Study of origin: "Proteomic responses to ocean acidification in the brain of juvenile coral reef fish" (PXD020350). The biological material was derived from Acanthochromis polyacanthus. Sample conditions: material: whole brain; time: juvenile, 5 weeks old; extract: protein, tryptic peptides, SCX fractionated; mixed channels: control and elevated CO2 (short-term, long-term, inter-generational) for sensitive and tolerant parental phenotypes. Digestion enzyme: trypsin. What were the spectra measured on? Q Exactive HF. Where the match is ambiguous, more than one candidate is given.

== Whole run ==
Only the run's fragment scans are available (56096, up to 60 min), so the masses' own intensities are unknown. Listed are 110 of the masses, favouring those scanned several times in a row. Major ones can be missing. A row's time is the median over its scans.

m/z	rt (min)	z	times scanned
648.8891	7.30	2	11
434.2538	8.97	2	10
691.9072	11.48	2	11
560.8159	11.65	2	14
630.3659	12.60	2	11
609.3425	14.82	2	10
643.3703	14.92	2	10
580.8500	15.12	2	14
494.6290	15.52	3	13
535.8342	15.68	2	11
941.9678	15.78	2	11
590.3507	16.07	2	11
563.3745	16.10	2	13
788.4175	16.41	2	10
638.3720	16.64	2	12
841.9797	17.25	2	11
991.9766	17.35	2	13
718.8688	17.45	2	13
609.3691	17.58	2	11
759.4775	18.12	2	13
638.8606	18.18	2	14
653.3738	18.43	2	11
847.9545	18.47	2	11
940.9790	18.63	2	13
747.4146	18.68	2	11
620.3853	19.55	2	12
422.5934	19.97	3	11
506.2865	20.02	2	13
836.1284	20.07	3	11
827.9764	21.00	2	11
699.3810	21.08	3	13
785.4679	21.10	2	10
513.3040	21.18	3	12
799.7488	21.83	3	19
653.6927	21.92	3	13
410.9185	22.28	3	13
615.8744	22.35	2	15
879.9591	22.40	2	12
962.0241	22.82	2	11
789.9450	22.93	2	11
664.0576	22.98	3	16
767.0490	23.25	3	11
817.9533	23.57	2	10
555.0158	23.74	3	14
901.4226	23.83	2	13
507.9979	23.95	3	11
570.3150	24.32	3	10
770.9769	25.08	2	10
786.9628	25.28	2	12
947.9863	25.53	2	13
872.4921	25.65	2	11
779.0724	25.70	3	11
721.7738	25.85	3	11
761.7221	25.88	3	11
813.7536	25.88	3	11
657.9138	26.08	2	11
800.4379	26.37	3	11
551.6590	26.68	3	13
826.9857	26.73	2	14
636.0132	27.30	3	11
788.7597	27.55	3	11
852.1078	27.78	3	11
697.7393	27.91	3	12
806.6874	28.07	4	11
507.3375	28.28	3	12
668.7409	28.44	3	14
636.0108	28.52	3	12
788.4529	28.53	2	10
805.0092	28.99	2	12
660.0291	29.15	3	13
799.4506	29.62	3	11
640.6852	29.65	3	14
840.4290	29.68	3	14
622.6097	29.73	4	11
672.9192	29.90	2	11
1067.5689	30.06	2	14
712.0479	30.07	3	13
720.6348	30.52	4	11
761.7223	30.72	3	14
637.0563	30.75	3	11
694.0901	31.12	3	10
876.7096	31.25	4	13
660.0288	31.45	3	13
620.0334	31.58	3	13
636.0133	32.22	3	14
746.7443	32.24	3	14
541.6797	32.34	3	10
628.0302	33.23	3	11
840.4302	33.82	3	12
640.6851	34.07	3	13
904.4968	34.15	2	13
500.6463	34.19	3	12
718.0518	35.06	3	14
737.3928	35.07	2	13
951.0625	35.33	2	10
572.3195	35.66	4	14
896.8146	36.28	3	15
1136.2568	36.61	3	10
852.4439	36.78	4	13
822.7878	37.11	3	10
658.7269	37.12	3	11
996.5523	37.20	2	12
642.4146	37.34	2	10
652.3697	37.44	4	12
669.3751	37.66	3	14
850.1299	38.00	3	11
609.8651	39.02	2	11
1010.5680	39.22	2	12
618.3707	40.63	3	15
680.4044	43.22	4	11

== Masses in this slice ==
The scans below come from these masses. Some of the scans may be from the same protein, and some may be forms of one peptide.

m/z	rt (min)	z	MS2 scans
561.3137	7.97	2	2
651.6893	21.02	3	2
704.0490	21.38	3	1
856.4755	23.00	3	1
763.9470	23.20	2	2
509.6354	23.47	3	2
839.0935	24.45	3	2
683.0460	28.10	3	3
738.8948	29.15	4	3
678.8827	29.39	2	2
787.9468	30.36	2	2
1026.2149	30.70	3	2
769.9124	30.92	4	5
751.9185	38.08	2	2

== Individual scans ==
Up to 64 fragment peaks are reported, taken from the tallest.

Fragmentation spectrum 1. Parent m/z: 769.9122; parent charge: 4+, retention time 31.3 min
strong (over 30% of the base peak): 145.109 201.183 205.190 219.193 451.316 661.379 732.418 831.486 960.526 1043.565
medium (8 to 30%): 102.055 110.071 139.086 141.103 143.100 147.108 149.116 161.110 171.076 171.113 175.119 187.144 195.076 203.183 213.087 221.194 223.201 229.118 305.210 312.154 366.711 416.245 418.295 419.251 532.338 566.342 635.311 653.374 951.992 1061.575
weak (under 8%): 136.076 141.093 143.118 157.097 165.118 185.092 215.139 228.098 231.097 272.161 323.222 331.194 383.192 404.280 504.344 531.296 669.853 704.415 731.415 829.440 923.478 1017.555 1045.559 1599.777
Potential peptides: {"[iTRAQ8plex]-NLEPERIIGATDSSGELM[Oxidation]FLMK[iTRAQ8plex] via the M+1 peak": 0.30, "[iTRAQ8plex]-NLEPERIIGATDSSGELMFLM[Oxidation]K[iTRAQ8plex] via the M+1 peak": 0.25}
Protein: Chromobox homolog 3a (HP1 gamma homolog, Drosophila) (A0A3Q1HAA8), if the peptide is right
Assigned peaks (top candidate):
ion	m/z
y1+	451.316
b1+	419.251
b2+	532.338
b3+	661.379
b6+	1043.565
a2+	504.344
imm. E	102.055
cleaved tag	305.210

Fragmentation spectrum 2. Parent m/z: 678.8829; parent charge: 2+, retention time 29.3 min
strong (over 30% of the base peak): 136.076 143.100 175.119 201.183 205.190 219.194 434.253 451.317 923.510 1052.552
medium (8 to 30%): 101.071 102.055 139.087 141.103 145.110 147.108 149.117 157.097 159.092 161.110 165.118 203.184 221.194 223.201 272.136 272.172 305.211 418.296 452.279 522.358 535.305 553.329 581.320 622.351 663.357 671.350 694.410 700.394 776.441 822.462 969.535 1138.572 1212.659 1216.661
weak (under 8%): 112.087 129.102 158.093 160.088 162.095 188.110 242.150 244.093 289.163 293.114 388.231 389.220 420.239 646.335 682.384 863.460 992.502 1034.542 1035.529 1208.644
Potential peptides: {"[iTRAQ8plex]-EFLQFVNR": 0.99}
Protein: Aspartyl aminopeptidase (A0A3Q1FW35)
Assigned peaks:
ion	m/z
y1+	175.119
y2+	289.163
y3+	388.231
y4+	535.305
y5+	663.357
y6+	776.441
y7+	923.510
b1+	434.253
b2+	581.320
b3+	694.410
b4+	822.462
b5+	969.535
y1-NH3+	158.093
y2-NH3+	272.136
y5-NH3+	646.335
a2+	553.329
internal-FLQ	389.220
imm. Q	101.071
imm. E	102.055
imm. R-NH3	112.087
cleaved tag	305.211

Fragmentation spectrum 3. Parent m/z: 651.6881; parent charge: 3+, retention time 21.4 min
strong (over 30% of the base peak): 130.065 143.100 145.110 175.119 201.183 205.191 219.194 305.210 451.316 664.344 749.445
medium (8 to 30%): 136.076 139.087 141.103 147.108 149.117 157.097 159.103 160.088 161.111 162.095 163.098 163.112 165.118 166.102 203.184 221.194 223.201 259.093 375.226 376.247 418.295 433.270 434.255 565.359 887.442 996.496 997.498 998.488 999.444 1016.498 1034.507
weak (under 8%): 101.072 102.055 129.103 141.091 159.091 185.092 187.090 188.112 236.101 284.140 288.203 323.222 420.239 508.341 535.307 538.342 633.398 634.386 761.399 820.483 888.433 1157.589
Potential peptides: {"[iTRAQ8plex]-ETEPWSVAPSNK[iTRAQ8plex]": 0.99}
Protein: Aspartyl aminopeptidase (A0A3Q1FW35)
Assigned peaks:
ion	m/z
y1+	451.316
y2+	565.359
y4+	749.445
y4++	375.226
y5+	820.483
b1+	434.255
b2+	535.307
b3+	664.344
b4+	761.399
b6+	1034.507
y3-H2O+	634.386
b6-H2O+	1016.498
imm. E	102.055
imm. W	159.091
cleaved tag	305.210

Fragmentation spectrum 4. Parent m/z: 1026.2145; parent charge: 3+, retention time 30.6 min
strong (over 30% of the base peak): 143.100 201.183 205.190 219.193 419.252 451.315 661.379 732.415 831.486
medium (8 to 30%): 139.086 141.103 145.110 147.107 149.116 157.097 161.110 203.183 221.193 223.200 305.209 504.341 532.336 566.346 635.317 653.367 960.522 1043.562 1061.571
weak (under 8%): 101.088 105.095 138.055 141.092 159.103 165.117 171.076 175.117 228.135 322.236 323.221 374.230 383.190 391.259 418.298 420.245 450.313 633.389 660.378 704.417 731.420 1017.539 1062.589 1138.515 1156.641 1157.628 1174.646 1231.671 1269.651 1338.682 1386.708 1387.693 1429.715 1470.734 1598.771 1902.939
Potential peptides: {"[iTRAQ8plex]-NLEPERIIGATDSSGELM[Oxidation]FLMK[iTRAQ8plex] via the M+1 peak": 0.55, "[iTRAQ8plex]-NLEPERIIGATDSSGELMFLM[Oxidation]K[iTRAQ8plex] via the M+1 peak": 0.20}
Protein: Chromobox homolog 3a (HP1 gamma homolog, Drosophila) (A0A3Q1HAA8), if the peptide is right
Assigned peaks (top candidate):
ion	m/z
y1+	451.315
y7+	1231.671
b1+	419.252
b2+	532.336
b3+	661.379
b6+	1043.562
b7+	1156.641
y15-NH3+	1902.939
a1+	391.259
a2+	504.341
a3+	633.389
cleaved tag	305.209

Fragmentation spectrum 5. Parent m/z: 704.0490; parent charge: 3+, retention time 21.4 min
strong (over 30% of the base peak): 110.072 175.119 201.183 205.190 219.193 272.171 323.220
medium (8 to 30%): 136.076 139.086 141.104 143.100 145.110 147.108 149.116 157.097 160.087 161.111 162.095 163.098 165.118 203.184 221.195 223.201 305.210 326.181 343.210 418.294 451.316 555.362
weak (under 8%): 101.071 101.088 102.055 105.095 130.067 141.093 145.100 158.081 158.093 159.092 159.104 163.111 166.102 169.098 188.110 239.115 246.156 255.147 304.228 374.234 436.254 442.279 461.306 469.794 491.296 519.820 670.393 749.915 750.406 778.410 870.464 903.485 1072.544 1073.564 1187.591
Potential peptides: {"[iTRAQ8plex]-WK[iTRAQ8plex]DSDEADLVPAR": 0.90}
Protein: Chromobox homolog 3a (HP1 gamma homolog, Drosophila) (A0A3Q1HAA8)
Assigned peaks:
ion	m/z
y1+	175.119
y2+	246.156
y3+	343.210
y4+	442.279
y5+	555.362
y6+	670.393
y8+	870.464
y10+	1072.544
b1+	491.296
b3++	519.820
b8++	778.410
y1-NH3+	158.093
y3-NH3+	326.181
imm. E	102.055
imm. W	159.092

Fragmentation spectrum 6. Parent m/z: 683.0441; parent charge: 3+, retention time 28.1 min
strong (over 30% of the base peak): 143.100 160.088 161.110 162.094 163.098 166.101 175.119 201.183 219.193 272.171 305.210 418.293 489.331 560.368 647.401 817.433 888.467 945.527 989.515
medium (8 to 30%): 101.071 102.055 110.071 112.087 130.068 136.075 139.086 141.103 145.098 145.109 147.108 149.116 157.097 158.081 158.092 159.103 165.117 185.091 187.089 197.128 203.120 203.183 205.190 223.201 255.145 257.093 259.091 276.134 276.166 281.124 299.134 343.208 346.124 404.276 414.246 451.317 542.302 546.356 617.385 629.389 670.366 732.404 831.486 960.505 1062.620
Potential peptides: {"[iTRAQ8plex]-LAASPSNLTAFQQAAPR": 0.99}
Protein: Aspartyl aminopeptidase (A0A3Q1FW35)
Assigned peaks:
ion	m/z
y1+	175.119
y2+	272.171
y3+	343.208
y4+	414.246
y5+	542.302
y6+	670.366
y7+	817.433
y8+	888.467
y9+	989.515
b1+	418.293
b2+	489.331
b3+	560.368
b4+	647.401
b6+	831.486
b7+	945.527
y1-NH3+	158.092
y2-NH3+	255.145
b4-H2O+	629.389
internal-SP-CO	157.097
internal-SP	185.091
internal-FQ	276.134
internal-PSN-H2O	281.124
internal-PSN	299.134
imm. Q	101.071
imm. R-NH3	112.087
cleaved tag	305.210

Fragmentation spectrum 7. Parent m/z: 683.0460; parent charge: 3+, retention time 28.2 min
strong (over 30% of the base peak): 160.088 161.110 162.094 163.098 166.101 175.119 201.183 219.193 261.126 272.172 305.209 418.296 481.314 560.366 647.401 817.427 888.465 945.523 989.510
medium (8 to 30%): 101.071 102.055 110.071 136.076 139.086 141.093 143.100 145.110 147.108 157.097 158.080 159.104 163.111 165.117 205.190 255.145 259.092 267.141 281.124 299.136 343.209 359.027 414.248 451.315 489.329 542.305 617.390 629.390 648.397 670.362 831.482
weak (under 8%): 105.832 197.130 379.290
Same precursor as scan 6 and at about the same time. Shared peaks include scan 6's y2+, y3+, y4+, y5+, y6+, y7+, y8+ and y9+.
Potential peptides: {"[iTRAQ8plex]-LAASPSNLTAFQQAAPR": 0.99}
Protein: Aspartyl aminopeptidase (A0A3Q1FW35)
Assigned peaks:
ion	m/z
y1+	175.119
y2+	272.172
y3+	343.209
y4+	414.248
y5+	542.305
y6+	670.362
y7+	817.427
y8+	888.465
y9+	989.510
b1+	418.296
b2+	489.329
b3+	560.366
b4+	647.401
b6+	831.482
b7+	945.523
y2-NH3+	255.145
b4-H2O+	629.390
internal-PSN-H2O	281.124
internal-PSN	299.136
imm. Q	101.071
cleaved tag	305.209

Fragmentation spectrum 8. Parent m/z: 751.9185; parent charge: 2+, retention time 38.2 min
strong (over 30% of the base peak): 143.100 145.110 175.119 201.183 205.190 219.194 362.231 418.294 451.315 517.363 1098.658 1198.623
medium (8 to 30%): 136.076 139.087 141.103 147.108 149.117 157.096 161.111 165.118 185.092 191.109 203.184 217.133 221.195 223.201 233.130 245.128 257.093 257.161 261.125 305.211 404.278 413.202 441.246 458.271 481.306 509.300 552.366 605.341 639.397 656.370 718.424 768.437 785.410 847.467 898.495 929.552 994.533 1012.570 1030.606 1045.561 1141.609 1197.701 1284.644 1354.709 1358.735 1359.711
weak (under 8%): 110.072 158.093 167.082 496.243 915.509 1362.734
Potential peptides: {"[iTRAQ8plex]-GFFELFPSVR": 0.99}
Protein: Aspartyl aminopeptidase (A0A3Q1FW35)
Assigned peaks:
ion	m/z
y1+	175.119
y4+	458.271
y5+	605.341
y6+	718.424
y7+	847.467
y8+	994.533
y9+	1141.609
b1+	362.231
b2+	509.300
b3+	656.370
b4+	785.410
b5+	898.495
b6+	1045.561
y1-NH3+	158.093
y2-NH3+	257.161
y4-NH3+	441.246
a2+	481.306
cleaved tag	305.211

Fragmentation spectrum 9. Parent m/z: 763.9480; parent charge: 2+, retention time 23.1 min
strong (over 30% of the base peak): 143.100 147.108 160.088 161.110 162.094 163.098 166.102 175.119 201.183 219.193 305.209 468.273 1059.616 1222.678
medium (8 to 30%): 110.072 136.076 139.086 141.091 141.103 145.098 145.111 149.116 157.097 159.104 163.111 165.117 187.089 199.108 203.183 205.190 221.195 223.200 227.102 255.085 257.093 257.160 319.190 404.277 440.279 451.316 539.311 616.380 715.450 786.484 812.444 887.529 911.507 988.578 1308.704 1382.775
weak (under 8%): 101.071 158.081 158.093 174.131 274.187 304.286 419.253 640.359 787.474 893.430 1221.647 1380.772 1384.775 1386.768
Potential peptides: {"[iTRAQ8plex]-YATTAVTAAVVR": 0.99}
Protein: Aspartyl aminopeptidase (A0A3Q1FW35)
Assigned peaks:
ion	m/z
y1+	175.119
y2+	274.187
y6+	616.380
y7+	715.450
y8+	786.484
y9+	887.529
y10+	988.578
y11+	1059.616
b1+	468.273
b2+	539.311
b3+	640.359
b5+	812.444
b6+	911.507
y1-NH3+	158.093
y2-NH3+	257.160
a1+	440.279
imm. Y	136.076

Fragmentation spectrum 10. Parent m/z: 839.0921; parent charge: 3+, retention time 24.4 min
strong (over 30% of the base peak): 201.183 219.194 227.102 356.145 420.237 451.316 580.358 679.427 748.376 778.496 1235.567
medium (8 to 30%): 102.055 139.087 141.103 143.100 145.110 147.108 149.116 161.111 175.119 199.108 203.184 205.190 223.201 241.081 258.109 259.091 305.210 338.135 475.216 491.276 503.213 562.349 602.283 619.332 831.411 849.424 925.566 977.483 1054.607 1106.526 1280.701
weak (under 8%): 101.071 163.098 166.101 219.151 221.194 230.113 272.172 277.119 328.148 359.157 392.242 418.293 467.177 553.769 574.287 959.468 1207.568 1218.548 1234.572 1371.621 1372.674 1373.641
Potential peptides: {"[iTRAQ8plex]-DAQETQEEPEEFVVEK[iTRAQ8plex]": 0.99}
Protein: Chromobox homolog 3a (HP1 gamma homolog, Drosophila) (A0A3Q1HAA8)
Assigned peaks:
ion	m/z
y1+	451.316
y2+	580.358
y3+	679.427
y4+	778.496
y5+	925.566
y6+	1054.607
y8+	1280.701
b1+	420.237
b2+	491.276
b3+	619.332
b4+	748.376
b5+	849.424
b6+	977.483
b7+	1106.526
b8+	1235.567
y2-H2O+	562.349
b5-H2O+	831.411
b6-H2O+	959.468
b8-NH3+	1218.548
a1+	392.242
a8+	1207.568
internal-EP-CO	199.108
internal-EP	227.102
internal-TQ	230.113
internal-EE-H2O	241.081
internal-QE	258.109
internal-EE	259.091
internal-EF	277.119
internal-EEP-H2O	338.135
internal-EEP	356.145
internal-QET	359.157
internal-PEEF	503.213
internal-PEEFV	602.283
imm. Q	101.071
imm. E	102.055
cleaved tag	305.210

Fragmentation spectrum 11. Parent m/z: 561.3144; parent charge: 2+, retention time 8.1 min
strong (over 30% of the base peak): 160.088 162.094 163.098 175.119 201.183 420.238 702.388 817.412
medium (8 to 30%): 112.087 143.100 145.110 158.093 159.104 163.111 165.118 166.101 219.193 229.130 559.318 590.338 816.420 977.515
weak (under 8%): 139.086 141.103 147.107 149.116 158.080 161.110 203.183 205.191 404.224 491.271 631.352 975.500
Potential peptides: {"[iTRAQ8plex]-DAVQSAAR": 0.98}
Protein: Aspartyl aminopeptidase (A0A3Q1FW35)
Assigned peaks:
ion	m/z
y1+	175.119
y4+	404.224
y6+	631.352
y7+	702.388
b1+	420.238
b2+	491.271
b3+	590.338
y1-NH3+	158.093
y2-NH3+	229.130
imm. R-NH3	112.087

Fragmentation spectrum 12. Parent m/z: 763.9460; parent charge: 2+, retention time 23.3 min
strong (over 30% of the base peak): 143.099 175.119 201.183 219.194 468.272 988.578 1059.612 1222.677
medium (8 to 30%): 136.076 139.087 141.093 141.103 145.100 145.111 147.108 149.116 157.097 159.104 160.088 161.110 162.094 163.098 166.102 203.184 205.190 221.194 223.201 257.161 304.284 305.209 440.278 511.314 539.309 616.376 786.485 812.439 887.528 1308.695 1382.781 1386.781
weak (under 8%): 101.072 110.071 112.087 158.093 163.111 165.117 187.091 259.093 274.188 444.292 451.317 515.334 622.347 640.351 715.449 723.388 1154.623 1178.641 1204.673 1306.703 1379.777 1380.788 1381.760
The same precursor as scan 9 and at about the same time. The peaks in common include scan 9's y1+, y2+, y6+, y7+, y8+, y9+, y10+ and y11+.
Potential peptides: {"[iTRAQ8plex]-YATTAVTAAVVR": 0.99}
Protein: Aspartyl aminopeptidase (A0A3Q1FW35)
Assigned peaks:
ion	m/z
y1+	175.119
y2+	274.188
y4+	444.292
y5+	515.334
y6+	616.376
y7+	715.449
y8+	786.485
y9+	887.528
y10+	988.578
y11+	1059.612
b1+	468.272
b2+	539.309
b3+	640.351
b5+	812.439
b9+	1154.623
y1-NH3+	158.093
y2-NH3+	257.161
b3-H2O+	622.347
b4-H2O+	723.388
a1+	440.278
a2+	511.314
imm. R-NH3	112.087
imm. Y	136.076
cleaved tag	305.209

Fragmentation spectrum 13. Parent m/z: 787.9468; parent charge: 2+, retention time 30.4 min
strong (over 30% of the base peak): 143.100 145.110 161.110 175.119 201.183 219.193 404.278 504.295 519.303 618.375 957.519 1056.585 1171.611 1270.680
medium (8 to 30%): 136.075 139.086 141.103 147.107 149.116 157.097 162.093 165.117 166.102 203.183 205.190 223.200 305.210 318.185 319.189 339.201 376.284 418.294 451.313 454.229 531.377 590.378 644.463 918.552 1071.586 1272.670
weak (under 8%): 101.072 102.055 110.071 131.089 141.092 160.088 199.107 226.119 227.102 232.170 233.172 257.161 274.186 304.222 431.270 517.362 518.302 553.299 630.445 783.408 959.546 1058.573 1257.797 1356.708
Potential peptides: {"[iTRAQ8plex]-VDVPLQDVMVR": 0.99}
Protein: Aspartyl aminopeptidase (A0A3Q1FW35)
Assigned peaks:
ion	m/z
y1+	175.119
y2+	274.186
y4+	504.295
y8+	957.519
y9+	1056.585
y10+	1171.611
b1+	404.278
b2+	519.303
b3+	618.375
b7+	1071.586
y2-NH3+	257.161
a1+	376.284
a3+	590.378
internal-PLQ	339.201
internal-PLQD	454.229
internal-PLQDV	553.299
imm. Q	101.072
cleaved tag	305.210

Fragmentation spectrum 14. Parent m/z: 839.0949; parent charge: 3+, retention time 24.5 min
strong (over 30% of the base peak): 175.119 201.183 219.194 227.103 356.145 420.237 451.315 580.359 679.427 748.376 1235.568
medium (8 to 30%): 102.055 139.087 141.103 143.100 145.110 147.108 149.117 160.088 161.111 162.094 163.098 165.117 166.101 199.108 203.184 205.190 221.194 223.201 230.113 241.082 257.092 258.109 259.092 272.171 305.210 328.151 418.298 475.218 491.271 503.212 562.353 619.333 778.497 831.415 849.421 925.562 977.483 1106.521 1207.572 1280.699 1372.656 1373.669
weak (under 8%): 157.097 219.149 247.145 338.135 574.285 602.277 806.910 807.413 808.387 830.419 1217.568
Same precursor as scan 10 and at about the same time. The peaks in common include scan 10's b7+, b8+, y1+, y2+, y3+, y4+, y5+ and y8+.
Potential peptides: {"[iTRAQ8plex]-DAQETQEEPEEFVVEK[iTRAQ8plex]": 0.99}
Protein: Chromobox homolog 3a (HP1 gamma homolog, Drosophila) (A0A3Q1HAA8)
Assigned peaks:
ion	m/z
y1+	451.315
y2+	580.359
y3+	679.427
y4+	778.497
y5+	925.562
y8+	1280.699
b1+	420.237
b2+	491.271
b3+	619.333
b4+	748.376
b5+	849.421
b6+	977.483
b7+	1106.521
b8+	1235.568
y2-H2O+	562.353
b5-H2O+	831.415
b8-H2O+	1217.568
a8+	1207.572
internal-EEP-H2O	338.135
internal-EEP	356.145
internal-PEEF	503.212
internal-PEEFV	602.277
imm. E	102.055
cleaved tag	305.210

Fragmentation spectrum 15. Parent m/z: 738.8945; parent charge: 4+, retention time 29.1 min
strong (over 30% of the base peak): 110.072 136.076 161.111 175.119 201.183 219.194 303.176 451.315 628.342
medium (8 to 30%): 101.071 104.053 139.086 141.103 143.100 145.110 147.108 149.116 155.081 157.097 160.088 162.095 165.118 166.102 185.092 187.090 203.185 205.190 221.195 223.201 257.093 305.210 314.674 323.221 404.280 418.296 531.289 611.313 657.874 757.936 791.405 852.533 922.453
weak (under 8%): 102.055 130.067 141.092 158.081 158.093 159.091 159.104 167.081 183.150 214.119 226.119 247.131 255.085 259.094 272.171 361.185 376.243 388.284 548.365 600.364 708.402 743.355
Potential peptides: no confident match

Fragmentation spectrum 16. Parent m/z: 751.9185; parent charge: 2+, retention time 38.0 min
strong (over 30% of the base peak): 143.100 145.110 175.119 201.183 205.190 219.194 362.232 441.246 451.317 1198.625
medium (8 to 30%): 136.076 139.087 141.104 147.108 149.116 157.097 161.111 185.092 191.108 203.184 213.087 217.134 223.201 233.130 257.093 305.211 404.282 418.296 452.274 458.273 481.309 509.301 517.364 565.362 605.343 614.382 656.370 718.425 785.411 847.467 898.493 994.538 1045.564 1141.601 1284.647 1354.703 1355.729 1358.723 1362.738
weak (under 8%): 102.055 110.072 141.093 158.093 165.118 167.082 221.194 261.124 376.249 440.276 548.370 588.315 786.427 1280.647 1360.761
Same precursor as scan 8 and at about the same time. Recurring here: that scan's b6+, y1+, y4+, y5+, y6+, y7+, y8+ and y9+.
Potential peptides: {"[iTRAQ8plex]-GFFELFPSVR": 0.99}
Protein: Aspartyl aminopeptidase (A0A3Q1FW35)
Assigned peaks:
ion	m/z
y1+	175.119
y4+	458.273
y5+	605.343
y6+	718.425
y7+	847.467
y8+	994.538
y9+	1141.601
b1+	362.232
b2+	509.301
b3+	656.370
b4+	785.411
b5+	898.493
b6+	1045.564
y1-NH3+	158.093
y4-NH3+	441.246
y5-NH3+	588.315
a2+	481.309
imm. E	102.055
cleaved tag	305.211

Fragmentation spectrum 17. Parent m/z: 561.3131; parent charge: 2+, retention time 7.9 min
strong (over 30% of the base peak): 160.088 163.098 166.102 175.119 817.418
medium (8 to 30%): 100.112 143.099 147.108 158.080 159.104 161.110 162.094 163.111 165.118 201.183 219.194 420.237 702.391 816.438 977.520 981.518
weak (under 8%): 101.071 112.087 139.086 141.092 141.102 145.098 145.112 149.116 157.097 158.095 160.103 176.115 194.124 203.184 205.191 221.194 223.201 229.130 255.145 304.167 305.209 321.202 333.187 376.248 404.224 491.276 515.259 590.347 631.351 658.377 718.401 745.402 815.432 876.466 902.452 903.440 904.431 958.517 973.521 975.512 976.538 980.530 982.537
Same precursor as scan 11 and at about the same time. The peaks in common include that scan's b1+, b2+, b3+, y1+, y4+, y6+ and y7+.
Potential peptides: {"[iTRAQ8plex]-DAVQSAAR": 0.99}
Protein: Aspartyl aminopeptidase (A0A3Q1FW35)
Assigned peaks:
ion	m/z
y1+	175.119
y4+	404.224
y6+	631.351
y7+	702.391
b1+	420.237
b2+	491.276
b3+	590.347
b4+	718.401
b6+	876.466
y1-NH3+	158.095
y2-NH3+	229.130
y5-NH3+	515.259
imm. Q	101.071
imm. R-NH3	112.087

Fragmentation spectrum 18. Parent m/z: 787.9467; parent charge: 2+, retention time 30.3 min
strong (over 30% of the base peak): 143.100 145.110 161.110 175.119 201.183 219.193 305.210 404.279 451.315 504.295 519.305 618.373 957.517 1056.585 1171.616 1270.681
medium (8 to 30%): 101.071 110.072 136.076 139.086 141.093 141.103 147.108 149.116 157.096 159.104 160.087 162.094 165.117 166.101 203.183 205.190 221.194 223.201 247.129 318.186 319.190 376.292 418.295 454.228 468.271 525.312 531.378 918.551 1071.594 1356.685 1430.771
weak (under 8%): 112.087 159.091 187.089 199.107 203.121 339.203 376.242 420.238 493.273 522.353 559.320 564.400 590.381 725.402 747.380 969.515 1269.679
The same precursor as scan 13 and at about the same time. Shared peaks include scan 13's b2+, b3+, b7+, y1+, y4+, y8+, y9+ and y10+.
Potential peptides: {"[iTRAQ8plex]-VDVPLQDVMVR": 0.99}
Protein: Aspartyl aminopeptidase (A0A3Q1FW35)
Assigned peaks:
ion	m/z
y1+	175.119
y4+	504.295
y6+	747.380
y8+	957.517
y9+	1056.585
y10+	1171.616
b1+	404.279
b2+	519.305
b3+	618.373
b7+	1071.594
a3+	590.381
internal-PLQ	339.203
internal-PLQD	454.228
imm. Q	101.071
imm. R-NH3	112.087
cleaved tag	305.210

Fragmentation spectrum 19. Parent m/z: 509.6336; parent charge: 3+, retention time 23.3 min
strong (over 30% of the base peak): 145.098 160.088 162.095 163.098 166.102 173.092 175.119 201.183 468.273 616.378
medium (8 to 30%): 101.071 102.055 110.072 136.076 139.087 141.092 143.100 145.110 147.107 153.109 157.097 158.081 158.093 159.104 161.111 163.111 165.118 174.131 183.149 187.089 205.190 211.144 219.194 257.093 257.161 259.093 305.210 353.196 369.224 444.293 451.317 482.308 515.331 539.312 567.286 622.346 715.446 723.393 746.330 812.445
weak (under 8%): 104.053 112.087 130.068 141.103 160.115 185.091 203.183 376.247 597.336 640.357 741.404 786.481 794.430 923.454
The same neutral mass as scan 12, in a different charge state and at about the same time. The peaks in common include scan 12's b3+, b5+, y1+, y4+, y5+, y6+, y7+ and y8+.
Potential peptides: {"[iTRAQ8plex]-YATTAVTAAVVR": 0.99}
Protein: Aspartyl aminopeptidase (A0A3Q1FW35)
Assigned peaks:
ion	m/z
y1+	175.119
y4+	444.293
y5+	515.331
y6+	616.378
y7+	715.446
y8+	786.481
b1+	468.273
b2+	539.312
b3+	640.357
b4+	741.404
b5+	812.445
y1-NH3+	158.093
y2-NH3+	257.161
b3-H2O+	622.346
b4-H2O+	723.393
b5-H2O+	794.430
imm. R-NH3	112.087
imm. Y	136.076
cleaved tag	305.210

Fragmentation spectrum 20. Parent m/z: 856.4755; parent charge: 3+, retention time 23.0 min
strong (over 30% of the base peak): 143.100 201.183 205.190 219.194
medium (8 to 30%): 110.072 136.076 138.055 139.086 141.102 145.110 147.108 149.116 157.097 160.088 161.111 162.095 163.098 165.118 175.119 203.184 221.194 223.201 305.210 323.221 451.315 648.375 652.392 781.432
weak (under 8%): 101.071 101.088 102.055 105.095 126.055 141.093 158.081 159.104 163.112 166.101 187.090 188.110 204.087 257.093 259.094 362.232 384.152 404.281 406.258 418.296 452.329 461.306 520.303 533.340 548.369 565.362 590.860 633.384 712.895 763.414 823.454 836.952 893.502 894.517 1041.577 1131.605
Potential peptides: not identified

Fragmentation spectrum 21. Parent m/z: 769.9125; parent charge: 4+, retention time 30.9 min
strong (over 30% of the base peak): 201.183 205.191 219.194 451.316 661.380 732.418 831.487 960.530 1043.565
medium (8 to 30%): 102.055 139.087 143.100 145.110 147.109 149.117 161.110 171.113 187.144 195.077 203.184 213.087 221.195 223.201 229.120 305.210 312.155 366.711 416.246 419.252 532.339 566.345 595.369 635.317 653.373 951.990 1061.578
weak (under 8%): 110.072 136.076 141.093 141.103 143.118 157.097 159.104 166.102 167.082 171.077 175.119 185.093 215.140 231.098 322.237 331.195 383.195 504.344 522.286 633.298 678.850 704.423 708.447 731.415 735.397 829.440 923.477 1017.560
Potential peptides: {"[iTRAQ8plex]-NLEPERIIGATDSSGELM[Oxidation]FLMK[iTRAQ8plex] via the M+1 peak": 0.30, "[iTRAQ8plex]-NLEPERIIGATDSSGELMFLM[Oxidation]K[iTRAQ8plex] via the M+1 peak": 0.25}
Protein: Chromobox homolog 3a (HP1 gamma homolog, Drosophila) (A0A3Q1HAA8), if the peptide is right
Assigned peaks (top candidate):
ion	m/z
y1+	451.316
b1+	419.252
b2+	532.339
b3+	661.380
b6+	1043.565
b6++	522.286
y15-NH3++	951.990
a2+	504.344
imm. E	102.055
cleaved tag	305.210

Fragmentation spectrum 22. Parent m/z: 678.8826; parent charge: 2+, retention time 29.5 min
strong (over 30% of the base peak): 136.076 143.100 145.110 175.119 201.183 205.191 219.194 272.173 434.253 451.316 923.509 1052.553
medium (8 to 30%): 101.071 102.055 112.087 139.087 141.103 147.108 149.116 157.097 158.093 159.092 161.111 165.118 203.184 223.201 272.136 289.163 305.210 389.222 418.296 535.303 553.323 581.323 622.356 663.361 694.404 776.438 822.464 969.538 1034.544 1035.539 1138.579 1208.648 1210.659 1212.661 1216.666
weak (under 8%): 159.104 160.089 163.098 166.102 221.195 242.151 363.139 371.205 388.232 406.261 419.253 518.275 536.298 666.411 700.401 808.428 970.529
Same precursor as scan 2 and at about the same time. Recurring here: that scan's b5+, y1+, y2+, y3+, y4+, y5+, y6+ and y7+.
Potential peptides: {"[iTRAQ8plex]-EFLQFVNR": 0.99}
Protein: Aspartyl aminopeptidase (A0A3Q1FW35)
Assigned peaks:
ion	m/z
y1+	175.119
y2+	289.163
y3+	388.232
y4+	535.303
y5+	663.361
y6+	776.438
y7+	923.509
b1+	434.253
b2+	581.323
b3+	694.404
b4+	822.464
b5+	969.538
y1-NH3+	158.093
y2-NH3+	272.136
y3-NH3+	371.205
y4-NH3+	518.275
a1+	406.261
a2+	553.323
a3+	666.411
imm. Q	101.071
imm. E	102.055
imm. R-NH3	112.087
cleaved tag	305.210

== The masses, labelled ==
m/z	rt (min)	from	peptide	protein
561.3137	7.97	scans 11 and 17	[iTRAQ8plex]-DAVQSAAR	Aspartyl aminopeptidase (A0A3Q1FW35)
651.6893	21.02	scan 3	[iTRAQ8plex]-ETEPWSVAPSNK[iTRAQ8plex]	Aspartyl aminopeptidase (A0A3Q1FW35)
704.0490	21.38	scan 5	[iTRAQ8plex]-WK[iTRAQ8plex]DSDEADLVPAR	Chromobox homolog 3a (HP1 gamma homolog, Drosophila) (A0A3Q1HAA8)
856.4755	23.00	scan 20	unknown	-
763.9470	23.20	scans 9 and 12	[iTRAQ8plex]-YATTAVTAAVVR	Aspartyl aminopeptidase (A0A3Q1FW35)
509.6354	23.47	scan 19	[iTRAQ8plex]-YATTAVTAAVVR	Aspartyl aminopeptidase (A0A3Q1FW35)
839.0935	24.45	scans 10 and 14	[iTRAQ8plex]-DAQETQEEPEEFVVEK[iTRAQ8plex]	Chromobox homolog 3a (HP1 gamma homolog, Drosophila) (A0A3Q1HAA8)
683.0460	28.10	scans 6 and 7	[iTRAQ8plex]-LAASPSNLTAFQQAAPR	Aspartyl aminopeptidase (A0A3Q1FW35)
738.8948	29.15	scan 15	unknown	-
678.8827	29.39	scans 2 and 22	[iTRAQ8plex]-EFLQFVNR	Aspartyl aminopeptidase (A0A3Q1FW35)
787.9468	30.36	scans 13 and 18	[iTRAQ8plex]-VDVPLQDVMVR	Aspartyl aminopeptidase (A0A3Q1FW35)
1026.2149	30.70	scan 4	[iTRAQ8plex]-NLEPERIIGATDSSGELM[Oxidation]FLMK[iTRAQ8plex] via the M+1 peak (uncertain)	Chromobox homolog 3a (HP1 gamma homolog, Drosophila) (A0A3Q1HAA8), if the peptide is right
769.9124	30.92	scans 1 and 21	[iTRAQ8plex]-NLEPERIIGATDSSGELM[Oxidation]FLMK[iTRAQ8plex] via the M+1 peak (only a guess)	Chromobox homolog 3a (HP1 gamma homolog, Drosophila) (A0A3Q1HAA8), if the peptide is right
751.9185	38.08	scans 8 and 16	[iTRAQ8plex]-GFFELFPSVR	Aspartyl aminopeptidase (A0A3Q1FW35)

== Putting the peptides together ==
- Scans 2, 3, 6, 7, 8, 9, 11, 12, 13, 16, 17, 18, 19 and 22: 7 peptides of Aspartyl aminopeptidase (A0A3Q1FW35). These scans cover residues 116-131, 156-167, 427-443, 485-496, 502-512 and 564-573 of its 579 residues.
- Scans 5, 10 and 14: 2 peptides of Chromobox homolog 3a (HP1 gamma homolog, Drosophila) (A0A3Q1HAA8). These scans cover residues 22-37 and 141-153 of its 182 residues. Scans 1, 4 and 21 may belong here too.